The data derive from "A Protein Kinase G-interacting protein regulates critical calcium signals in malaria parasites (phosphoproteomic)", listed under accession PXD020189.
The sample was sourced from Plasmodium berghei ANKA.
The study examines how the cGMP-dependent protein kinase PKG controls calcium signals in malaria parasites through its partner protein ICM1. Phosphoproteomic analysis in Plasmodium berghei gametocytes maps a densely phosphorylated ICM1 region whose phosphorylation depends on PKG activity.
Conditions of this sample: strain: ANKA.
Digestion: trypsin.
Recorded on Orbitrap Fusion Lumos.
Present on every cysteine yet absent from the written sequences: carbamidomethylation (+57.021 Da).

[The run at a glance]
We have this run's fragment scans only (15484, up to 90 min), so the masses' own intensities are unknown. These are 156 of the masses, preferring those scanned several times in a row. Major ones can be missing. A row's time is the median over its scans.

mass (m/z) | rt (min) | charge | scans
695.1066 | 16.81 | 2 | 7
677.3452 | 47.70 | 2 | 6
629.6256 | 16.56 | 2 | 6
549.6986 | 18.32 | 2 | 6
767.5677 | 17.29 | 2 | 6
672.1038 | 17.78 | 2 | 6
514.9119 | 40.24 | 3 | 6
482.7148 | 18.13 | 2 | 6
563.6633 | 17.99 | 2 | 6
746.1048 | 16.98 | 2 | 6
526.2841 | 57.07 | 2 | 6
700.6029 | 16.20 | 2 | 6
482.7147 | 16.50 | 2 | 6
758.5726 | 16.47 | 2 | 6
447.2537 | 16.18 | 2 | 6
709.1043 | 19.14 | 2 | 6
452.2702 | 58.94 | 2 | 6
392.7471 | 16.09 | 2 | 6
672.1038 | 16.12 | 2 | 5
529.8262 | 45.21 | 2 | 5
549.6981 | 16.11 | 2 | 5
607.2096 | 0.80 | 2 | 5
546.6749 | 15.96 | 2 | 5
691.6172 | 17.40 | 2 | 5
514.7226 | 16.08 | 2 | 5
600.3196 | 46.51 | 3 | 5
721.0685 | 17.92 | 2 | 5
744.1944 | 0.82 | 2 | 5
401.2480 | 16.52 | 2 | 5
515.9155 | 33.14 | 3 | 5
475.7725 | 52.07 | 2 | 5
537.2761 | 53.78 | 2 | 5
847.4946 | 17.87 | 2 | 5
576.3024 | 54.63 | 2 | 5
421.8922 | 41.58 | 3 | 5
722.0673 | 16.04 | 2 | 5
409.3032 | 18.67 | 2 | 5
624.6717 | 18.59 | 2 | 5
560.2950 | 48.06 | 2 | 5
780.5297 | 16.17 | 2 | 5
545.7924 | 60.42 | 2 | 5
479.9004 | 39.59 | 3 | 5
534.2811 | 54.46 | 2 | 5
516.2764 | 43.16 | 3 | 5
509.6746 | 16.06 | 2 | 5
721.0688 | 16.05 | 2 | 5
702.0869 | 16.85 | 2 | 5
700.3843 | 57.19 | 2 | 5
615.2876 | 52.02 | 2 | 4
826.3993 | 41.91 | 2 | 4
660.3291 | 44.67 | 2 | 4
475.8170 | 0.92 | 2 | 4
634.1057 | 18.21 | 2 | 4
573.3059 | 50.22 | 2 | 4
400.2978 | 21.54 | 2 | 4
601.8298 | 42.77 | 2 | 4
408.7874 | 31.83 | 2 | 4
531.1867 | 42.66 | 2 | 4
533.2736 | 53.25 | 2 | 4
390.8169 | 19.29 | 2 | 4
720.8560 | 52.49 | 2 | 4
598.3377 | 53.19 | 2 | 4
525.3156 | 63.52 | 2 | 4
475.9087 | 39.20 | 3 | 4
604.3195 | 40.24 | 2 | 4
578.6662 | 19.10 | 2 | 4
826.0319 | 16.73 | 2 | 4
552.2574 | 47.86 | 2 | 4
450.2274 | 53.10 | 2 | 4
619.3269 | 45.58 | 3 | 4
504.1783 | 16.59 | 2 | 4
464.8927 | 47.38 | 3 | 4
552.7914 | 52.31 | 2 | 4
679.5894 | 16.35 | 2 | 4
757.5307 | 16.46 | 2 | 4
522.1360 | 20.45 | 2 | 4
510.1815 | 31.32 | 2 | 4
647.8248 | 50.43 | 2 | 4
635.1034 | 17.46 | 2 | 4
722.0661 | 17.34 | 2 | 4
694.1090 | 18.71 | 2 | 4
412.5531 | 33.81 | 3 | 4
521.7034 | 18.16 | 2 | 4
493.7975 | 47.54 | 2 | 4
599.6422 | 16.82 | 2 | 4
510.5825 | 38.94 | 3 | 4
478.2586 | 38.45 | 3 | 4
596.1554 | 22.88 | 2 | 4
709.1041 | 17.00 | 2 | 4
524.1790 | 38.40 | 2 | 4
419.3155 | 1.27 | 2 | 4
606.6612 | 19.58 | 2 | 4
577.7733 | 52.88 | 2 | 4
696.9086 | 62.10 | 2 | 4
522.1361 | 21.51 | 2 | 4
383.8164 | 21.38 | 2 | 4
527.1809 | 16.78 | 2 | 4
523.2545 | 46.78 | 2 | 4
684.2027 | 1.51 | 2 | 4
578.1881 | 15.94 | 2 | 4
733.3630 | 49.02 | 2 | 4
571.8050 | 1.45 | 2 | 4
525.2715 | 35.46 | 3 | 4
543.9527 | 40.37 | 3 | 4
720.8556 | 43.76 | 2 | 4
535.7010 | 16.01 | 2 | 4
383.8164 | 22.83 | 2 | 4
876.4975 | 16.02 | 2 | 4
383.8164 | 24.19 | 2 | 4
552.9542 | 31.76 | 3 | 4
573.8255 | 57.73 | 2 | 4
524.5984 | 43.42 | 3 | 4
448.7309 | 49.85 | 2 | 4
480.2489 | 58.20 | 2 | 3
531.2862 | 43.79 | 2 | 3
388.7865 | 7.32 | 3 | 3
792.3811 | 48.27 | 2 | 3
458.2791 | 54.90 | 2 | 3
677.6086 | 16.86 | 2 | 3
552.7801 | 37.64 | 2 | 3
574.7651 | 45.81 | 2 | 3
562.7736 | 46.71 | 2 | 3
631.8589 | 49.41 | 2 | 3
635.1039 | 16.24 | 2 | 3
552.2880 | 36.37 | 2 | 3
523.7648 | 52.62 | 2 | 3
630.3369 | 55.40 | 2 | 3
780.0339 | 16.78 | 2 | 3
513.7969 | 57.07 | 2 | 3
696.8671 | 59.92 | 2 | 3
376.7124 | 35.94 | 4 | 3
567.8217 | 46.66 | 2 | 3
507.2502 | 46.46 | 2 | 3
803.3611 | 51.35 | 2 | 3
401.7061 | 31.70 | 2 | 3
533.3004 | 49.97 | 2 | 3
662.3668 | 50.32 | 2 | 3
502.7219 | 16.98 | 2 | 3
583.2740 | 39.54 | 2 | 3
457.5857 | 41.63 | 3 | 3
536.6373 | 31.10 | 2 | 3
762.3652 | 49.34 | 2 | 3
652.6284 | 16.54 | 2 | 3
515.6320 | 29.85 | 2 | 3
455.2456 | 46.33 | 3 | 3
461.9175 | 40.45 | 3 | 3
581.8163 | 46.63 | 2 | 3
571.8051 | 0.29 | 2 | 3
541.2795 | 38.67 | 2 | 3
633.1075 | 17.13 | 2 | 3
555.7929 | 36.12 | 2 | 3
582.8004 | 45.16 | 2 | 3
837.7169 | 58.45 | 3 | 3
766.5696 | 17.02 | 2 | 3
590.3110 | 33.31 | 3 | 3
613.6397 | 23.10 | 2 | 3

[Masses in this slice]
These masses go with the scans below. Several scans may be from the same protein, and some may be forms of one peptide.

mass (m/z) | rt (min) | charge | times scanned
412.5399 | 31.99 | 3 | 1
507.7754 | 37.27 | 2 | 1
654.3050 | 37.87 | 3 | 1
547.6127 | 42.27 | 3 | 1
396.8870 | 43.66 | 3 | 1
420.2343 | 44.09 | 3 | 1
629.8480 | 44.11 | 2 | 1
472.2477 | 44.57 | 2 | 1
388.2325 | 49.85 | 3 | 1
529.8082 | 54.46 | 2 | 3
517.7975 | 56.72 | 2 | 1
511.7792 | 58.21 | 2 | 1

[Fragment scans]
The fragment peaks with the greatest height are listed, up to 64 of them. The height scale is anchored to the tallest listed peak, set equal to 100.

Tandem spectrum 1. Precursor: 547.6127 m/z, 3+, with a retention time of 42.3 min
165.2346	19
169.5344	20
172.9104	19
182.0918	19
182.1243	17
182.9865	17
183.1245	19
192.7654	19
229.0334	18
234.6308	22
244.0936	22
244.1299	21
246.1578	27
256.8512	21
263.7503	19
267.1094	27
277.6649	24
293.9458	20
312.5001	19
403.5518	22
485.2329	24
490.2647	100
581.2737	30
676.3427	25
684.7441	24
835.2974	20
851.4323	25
Peptide: EHINSLTDQIAGTNK
Certainty: possible, 60%
Runners-up: anything else (possible, 40%)
From: Dynamin-like protein, putative (PBANKA_0903600, A0A509APG4), if the peptide is right
Peaks accounted for: 490.2647 y5; 267.1094 b2; 581.2737 b5; 244.1299 y2-NH3; 676.3427 b6-H2O

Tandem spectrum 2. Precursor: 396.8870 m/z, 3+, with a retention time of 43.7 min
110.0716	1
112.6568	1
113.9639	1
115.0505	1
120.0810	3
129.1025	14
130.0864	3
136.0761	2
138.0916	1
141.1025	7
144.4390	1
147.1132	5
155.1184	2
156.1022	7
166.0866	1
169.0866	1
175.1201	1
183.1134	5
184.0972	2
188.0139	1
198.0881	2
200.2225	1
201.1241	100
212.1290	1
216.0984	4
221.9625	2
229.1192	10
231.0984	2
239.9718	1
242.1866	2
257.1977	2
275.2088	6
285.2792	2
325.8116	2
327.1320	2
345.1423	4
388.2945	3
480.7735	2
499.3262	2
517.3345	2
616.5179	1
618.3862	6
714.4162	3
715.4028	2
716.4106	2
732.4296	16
Peptide: DIDINTELKK
Certainty: confident, 99%
From: Importin alpha re-exporter, putative (PBANKA_0833600, A0A509AJH6)
Peaks accounted for: 147.1132 y1; 275.2088 y2; 388.2945 y3; 517.3345 y4; 618.3862 y5; 732.4296 y6; 480.7735 y8 2+; 229.1192 b2; 129.1025 y1-H2O; 130.0864 y1-NH3; 257.1977 y2-H2O; 499.3262 y4-H2O; 714.4162 y6-H2O; 715.4028 y6-NH3; 201.1241 a2; 198.0881 int NT-H2O; 216.0984 int NT; 231.0984 int TE; 242.1866 int LK; 327.1320 int NTE-H2O; 345.1423 int NTE

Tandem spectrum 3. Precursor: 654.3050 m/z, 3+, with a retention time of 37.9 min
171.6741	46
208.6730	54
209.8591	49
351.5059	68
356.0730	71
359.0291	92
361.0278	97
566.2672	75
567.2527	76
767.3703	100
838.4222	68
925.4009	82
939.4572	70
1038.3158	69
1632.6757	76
Peptide: TNHVNTEEPTASIYNDR
Certainty: probable, 90%
From: AP2 domain transcription factor AP2-O2 (PBANKA_1231600, A0A509AMA2)
Peaks accounted for: 567.2527 y4; 767.3703 y6; 939.4572 y8; 566.2672 b5; 925.4009 b8

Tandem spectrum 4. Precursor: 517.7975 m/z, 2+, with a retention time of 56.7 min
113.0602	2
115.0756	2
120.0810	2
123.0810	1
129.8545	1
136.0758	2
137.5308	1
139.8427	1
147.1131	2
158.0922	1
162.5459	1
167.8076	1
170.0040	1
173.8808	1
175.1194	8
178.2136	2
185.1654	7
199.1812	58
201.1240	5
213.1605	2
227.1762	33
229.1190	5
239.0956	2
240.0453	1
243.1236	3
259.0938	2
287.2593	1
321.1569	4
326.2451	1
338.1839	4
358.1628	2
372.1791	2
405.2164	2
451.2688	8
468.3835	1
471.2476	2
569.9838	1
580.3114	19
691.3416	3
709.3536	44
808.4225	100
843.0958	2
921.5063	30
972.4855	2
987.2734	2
Peptide: ILVEELYR
Certainty: confident, 99%
From: DNA topoisomerase 2 (PBANKA_1011400, A0A509AJ99)
Peaks accounted for: 175.1194 y1; 338.1839 y2; 451.2688 y3; 580.3114 y4; 709.3536 y5; 808.4225 y6; 921.5063 y7; 227.1762 b2; 326.2451 b3; 158.0922 y1-NH3; 321.1569 y2-NH3; 691.3416 y5-H2O; 199.1812 a2; 185.1654 int LV-CO; 201.1240 int VE-CO; 213.1605 int LV; 229.1190 int VE; 259.0938 int EE; 358.1628 int VEE; 372.1791 int EEL; 471.2476 int LVEE; 136.0758 imm Y

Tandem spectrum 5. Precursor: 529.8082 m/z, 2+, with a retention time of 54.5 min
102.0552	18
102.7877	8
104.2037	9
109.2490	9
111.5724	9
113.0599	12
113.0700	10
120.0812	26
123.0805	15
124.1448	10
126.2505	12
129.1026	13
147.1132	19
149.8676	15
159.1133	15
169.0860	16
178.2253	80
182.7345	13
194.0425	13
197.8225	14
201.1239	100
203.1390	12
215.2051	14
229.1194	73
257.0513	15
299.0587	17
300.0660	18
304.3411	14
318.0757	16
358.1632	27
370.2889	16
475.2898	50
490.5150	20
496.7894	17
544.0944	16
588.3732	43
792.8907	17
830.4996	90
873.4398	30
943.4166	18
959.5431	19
Peptide: VEELLSQLK
Certainty: confident, 99%
From: DNA topoisomerase 2 (PBANKA_1011400, A0A509AJ99)
Peaks accounted for: 147.1132 y1; 475.2898 y4; 588.3732 y5; 830.4996 y7; 959.5431 y8; 229.1194 b2; 358.1632 b3; 129.1026 y1-H2O; 201.1239 a2; 102.0552 imm E

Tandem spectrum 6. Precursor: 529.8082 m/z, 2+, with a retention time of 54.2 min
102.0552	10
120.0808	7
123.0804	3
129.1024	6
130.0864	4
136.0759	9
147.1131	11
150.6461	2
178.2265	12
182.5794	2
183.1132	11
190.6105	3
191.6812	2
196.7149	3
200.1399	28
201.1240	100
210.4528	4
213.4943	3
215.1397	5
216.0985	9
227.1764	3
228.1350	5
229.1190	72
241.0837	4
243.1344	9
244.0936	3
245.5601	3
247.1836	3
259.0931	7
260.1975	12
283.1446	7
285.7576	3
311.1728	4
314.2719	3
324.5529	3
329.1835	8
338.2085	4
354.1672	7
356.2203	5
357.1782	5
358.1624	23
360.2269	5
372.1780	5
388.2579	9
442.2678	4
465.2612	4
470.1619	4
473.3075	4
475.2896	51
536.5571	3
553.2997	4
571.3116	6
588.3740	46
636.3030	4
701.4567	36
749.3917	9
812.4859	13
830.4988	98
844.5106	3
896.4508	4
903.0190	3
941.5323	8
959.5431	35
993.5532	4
Same precursor as scan 5 and at about the same time. Recurring here: scan 5's b2, b3, y1, y4, y5, y7 and y8.
Peptide: VEELLSQLK
Certainty: confident, 99%
From: DNA topoisomerase 2 (PBANKA_1011400, A0A509AJ99)
Peaks accounted for: 147.1131 y1; 260.1975 y2; 388.2579 y3; 475.2896 y4; 588.3740 y5; 701.4567 y6; 830.4988 y7; 959.5431 y8; 229.1190 b2; 358.1624 b3; 129.1024 y1-H2O; 130.0864 y1-NH3; 812.4859 y7-H2O; 941.5323 y8-H2O; 201.1240 a2; 215.1397 int EL-CO; 216.0985 int SQ; 227.1764 int LL; 241.0837 int EE-H2O; 243.1344 int EL; 259.0931 int EE; 311.1728 int LSQ-H2O; 329.1835 int LSQ; 338.2085 int ELL-H2O; 354.1672 int EEL-H2O; 356.2203 int ELL; 372.1780 int EEL; 442.2678 int LLSQ; 102.0552 imm E

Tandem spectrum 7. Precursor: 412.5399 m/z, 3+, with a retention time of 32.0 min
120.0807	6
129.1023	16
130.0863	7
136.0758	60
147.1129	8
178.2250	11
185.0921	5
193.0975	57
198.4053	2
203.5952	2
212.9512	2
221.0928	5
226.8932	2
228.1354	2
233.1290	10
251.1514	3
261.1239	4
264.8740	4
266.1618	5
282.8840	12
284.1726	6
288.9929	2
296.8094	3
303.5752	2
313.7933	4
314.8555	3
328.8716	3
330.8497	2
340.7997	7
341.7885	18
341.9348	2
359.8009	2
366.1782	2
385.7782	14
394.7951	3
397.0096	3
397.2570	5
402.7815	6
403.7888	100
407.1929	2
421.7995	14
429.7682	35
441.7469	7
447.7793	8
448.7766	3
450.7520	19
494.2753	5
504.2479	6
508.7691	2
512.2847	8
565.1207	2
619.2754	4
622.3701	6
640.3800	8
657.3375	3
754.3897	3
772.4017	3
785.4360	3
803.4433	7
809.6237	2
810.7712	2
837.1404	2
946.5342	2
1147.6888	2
Peptide: GYDPYKDIHK
Certainty: confident, 99%
From: DNA topoisomerase 2 (PBANKA_1011400, A0A509AJ99)
Peaks accounted for: 147.1129 y1; 284.1726 y2; 397.2570 y3; 512.2847 y4; 640.3800 y5; 803.4433 y6; 450.7520 y7 2+; 221.0928 b2; 129.1023 y1-H2O; 130.0863 y1-NH3; 266.1618 y2-H2O; 494.2753 y4-H2O; 622.3701 y5-H2O; 785.4360 y6-H2O; 441.7469 y7-H2O 2+; 193.0975 a2; 366.1782 int DIH; 407.1929 int YKD; 504.2479 int DPYK; 754.3897 int PYKDIH; 136.0758 imm Y

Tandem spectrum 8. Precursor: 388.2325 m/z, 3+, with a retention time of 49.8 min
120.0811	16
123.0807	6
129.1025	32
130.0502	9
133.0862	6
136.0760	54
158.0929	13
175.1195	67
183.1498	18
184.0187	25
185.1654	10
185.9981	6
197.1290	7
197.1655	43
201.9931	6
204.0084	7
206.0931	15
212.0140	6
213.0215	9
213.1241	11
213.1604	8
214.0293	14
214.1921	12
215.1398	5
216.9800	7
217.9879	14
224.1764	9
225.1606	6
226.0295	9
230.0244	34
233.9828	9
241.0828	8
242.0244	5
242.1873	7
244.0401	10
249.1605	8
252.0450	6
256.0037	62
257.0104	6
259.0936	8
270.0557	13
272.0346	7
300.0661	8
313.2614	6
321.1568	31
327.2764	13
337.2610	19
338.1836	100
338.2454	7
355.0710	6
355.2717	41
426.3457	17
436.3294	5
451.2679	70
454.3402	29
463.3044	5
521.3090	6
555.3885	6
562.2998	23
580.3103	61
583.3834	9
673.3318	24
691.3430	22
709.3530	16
Against scan 4, the neutral mass is about 128.10 Da heavier. Shared peaks include scan 4's y1, y2, y3, y4 and y5. Moved by the same mass: scan 4's b2 to 355.2717 (b3 here), b3 to 454.3402 (b4 here).
Peptide: KILVEELYR
Certainty: confident, 99%
From: DNA topoisomerase 2 (PBANKA_1011400, A0A509AJ99)
Peaks accounted for: 175.1195 y1; 338.1836 y2; 451.2679 y3; 580.3103 y4; 709.3530 y5; 242.1873 b2; 355.2717 b3; 454.3402 b4; 583.3834 b5; 158.0929 y1-NH3; 321.1568 y2-NH3; 562.2998 y4-H2O; 691.3430 y5-H2O; 224.1764 b2-H2O; 225.1606 b2-NH3; 337.2610 b3-H2O; 338.2454 b3-NH3; 436.3294 b4-H2O; 214.1921 a2; 327.2764 a3; 426.3457 a4; 555.3885 a5; 185.1654 int LV-CO; 213.1604 int LV; 241.0828 int EE-H2O; 259.0936 int EE; 136.0760 imm Y

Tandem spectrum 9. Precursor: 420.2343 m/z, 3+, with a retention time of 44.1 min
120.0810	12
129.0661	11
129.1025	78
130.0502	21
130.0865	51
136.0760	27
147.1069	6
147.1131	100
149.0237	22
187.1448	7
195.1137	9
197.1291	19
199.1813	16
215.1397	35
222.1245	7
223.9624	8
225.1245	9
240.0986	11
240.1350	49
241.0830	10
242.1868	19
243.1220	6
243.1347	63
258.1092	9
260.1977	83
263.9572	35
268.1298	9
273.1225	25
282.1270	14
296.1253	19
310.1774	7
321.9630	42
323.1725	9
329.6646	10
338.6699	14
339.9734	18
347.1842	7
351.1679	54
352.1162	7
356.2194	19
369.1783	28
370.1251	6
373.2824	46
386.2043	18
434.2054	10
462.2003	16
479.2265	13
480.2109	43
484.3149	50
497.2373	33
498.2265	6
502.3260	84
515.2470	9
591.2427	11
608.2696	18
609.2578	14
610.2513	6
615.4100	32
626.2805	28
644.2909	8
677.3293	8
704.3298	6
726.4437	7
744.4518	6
Peptide: EKEQELEILK
Certainty: confident, 99%
From: DNA topoisomerase 2 (PBANKA_1011400, A0A509AJ99)
Peaks accounted for: 147.1131 y1; 260.1977 y2; 373.2824 y3; 187.1448 y3 2+; 502.3260 y4; 615.4100 y5; 744.4518 y6; 515.2470 b4; 644.2909 b5; 129.1025 y1-H2O; 130.0865 y1-NH3; 242.1868 y2-H2O; 484.3149 y4-H2O; 726.4437 y6-H2O; 240.1350 b2-H2O; 369.1783 b3-H2O; 497.2373 b4-H2O; 498.2265 b4-NH3; 626.2805 b5-H2O; 215.1397 int EL-CO; 225.1245 int EL-H2O; 240.0986 int EQ-H2O; 243.1347 int EL; 258.1092 int EQ; 356.2194 int LEI; 386.2043 int KEQ

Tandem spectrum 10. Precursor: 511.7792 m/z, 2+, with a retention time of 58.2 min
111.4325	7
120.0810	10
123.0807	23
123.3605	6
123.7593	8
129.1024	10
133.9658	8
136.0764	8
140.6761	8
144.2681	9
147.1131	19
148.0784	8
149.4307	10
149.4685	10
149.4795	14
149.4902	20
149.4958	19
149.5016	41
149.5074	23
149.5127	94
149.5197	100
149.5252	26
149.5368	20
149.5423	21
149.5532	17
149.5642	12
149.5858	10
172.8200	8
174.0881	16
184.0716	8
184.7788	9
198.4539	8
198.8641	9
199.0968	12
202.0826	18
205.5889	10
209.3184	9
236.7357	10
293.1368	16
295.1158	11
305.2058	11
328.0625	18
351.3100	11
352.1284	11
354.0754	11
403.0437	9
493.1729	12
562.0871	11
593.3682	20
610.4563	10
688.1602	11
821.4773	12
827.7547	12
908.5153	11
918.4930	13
Peptide: no reliable match

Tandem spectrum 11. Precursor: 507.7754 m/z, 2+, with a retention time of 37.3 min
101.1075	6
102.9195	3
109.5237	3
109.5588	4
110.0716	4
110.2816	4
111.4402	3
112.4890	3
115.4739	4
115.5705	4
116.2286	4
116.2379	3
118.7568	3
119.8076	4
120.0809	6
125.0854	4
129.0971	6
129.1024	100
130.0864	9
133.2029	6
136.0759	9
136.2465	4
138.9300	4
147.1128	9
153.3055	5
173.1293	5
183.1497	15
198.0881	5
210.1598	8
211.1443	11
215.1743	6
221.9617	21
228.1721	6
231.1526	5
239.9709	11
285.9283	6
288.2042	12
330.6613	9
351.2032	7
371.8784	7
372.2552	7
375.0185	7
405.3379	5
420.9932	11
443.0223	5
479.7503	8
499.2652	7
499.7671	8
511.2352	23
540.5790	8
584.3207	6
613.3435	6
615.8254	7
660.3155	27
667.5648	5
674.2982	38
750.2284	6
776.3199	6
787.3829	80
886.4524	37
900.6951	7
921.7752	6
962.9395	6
Peptide: KVLYGCFK
Certainty: confident, 99%
From: DNA topoisomerase 2 (PBANKA_1011400, A0A509AJ99)
Peaks accounted for: 147.1128 y1; 511.2352 y4; 674.2982 y5; 787.3829 y6; 886.4524 y7; 228.1721 b2; 129.1024 y1-H2O; 130.0864 y1-NH3; 210.1598 b2-H2O; 211.1443 b2-NH3; 101.1075 a1; 499.2652 p-NH3 2+; 120.0809 imm F; 136.0759 imm Y; 499.7671 p-NH3 2+ isotope

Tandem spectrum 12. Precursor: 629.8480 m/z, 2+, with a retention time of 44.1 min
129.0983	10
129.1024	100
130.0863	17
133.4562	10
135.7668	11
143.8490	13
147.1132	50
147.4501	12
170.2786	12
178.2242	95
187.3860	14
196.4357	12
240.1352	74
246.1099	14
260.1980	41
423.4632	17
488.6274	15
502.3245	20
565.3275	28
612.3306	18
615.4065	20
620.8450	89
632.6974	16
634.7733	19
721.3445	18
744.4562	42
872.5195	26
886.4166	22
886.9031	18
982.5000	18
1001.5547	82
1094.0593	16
Same neutral mass as scan 9, at another charge and at about the same time. Shared peaks include scan 9's y1, y2, y4, y5 and y6.
Peptide: EKEQELEILK
Certainty: confident, 99%
From: DNA topoisomerase 2 (PBANKA_1011400, A0A509AJ99)
Peaks accounted for: 147.1132 y1; 260.1980 y2; 502.3245 y4; 615.4065 y5; 744.4562 y6; 872.5195 y7; 1001.5547 y8; 565.3275 y9 2+; 886.4166 b7; 129.1024 y1-H2O; 130.0863 y1-NH3; 240.1352 b2-H2O; 620.8450 p-H2O 2+

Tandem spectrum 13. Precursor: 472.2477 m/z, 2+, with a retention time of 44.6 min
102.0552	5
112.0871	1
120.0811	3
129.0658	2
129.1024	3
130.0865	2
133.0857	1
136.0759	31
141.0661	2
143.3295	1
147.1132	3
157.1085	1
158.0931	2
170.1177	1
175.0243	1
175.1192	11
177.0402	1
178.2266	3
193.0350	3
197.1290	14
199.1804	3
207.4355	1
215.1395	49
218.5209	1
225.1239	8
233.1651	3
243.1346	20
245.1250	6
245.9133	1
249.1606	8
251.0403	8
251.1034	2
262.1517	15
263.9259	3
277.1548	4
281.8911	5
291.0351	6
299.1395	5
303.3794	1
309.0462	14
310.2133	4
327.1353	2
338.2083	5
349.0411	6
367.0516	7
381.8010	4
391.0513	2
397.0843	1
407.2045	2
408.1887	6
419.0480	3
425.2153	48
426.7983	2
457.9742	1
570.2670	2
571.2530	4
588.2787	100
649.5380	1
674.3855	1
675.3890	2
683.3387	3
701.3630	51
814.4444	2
Peptide: ELIYYSR
Certainty: confident, 99%
From: DNA topoisomerase 2 (PBANKA_1011400, A0A509AJ99)
Peaks accounted for: 175.1192 y1; 262.1517 y2; 425.2153 y3; 588.2787 y4; 701.3630 y5; 814.4444 y6; 243.1346 b2; 157.1085 y1-H2O; 158.0931 y1-NH3; 245.1250 y2-NH3; 407.2045 y3-H2O; 408.1887 y3-NH3; 570.2670 y4-H2O; 571.2530 y4-NH3; 225.1239 b2-H2O; 338.2083 b3-H2O; 102.0552 a1; 215.1395 a2; 249.1606 int IY-CO; 251.1034 int YS; 277.1548 int IY; 299.1395 int YY-CO; 327.1353 int YY; 112.0871 imm R-NH3; 136.0759 imm Y

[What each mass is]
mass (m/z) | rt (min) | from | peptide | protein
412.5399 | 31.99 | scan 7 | GYDPYKDIHK | DNA topoisomerase 2 (A0A509AJ99)
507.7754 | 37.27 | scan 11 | KVLYGCFK | DNA topoisomerase 2 (A0A509AJ99)
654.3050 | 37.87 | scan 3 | TNHVNTEEPTASIYNDR | AP2 domain transcription factor AP2-O2 (A0A509AMA2)
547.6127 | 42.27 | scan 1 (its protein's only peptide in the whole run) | EHINSLTDQIAGTNK (uncertain) | Dynamin-like protein, putative (A0A509APG4), if the peptide is right (rests on one peptide)
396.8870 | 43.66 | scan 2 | DIDINTELKK | Importin alpha re-exporter, putative (A0A509AJH6)
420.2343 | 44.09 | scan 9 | EKEQELEILK | DNA topoisomerase 2 (A0A509AJ99)
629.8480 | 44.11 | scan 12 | EKEQELEILK | DNA topoisomerase 2 (A0A509AJ99)
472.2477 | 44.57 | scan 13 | ELIYYSR | DNA topoisomerase 2 (A0A509AJ99)
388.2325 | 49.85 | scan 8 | KILVEELYR | DNA topoisomerase 2 (A0A509AJ99)
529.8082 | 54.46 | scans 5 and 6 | VEELLSQLK | DNA topoisomerase 2 (A0A509AJ99)
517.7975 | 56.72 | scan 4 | ILVEELYR | DNA topoisomerase 2 (A0A509AJ99)
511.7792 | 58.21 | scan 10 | unassigned | -

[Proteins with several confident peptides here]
- Scans 4, 5, 6, 7, 8, 9, 11, 12 and 13: 7 peptides of DNA topoisomerase 2 (PBANKA_1011400, A0A509AJ99). These scans cover residues 732-738, 758-765, 1098-1106, 1108-1117 and 1166-1184 of its 1472 residues.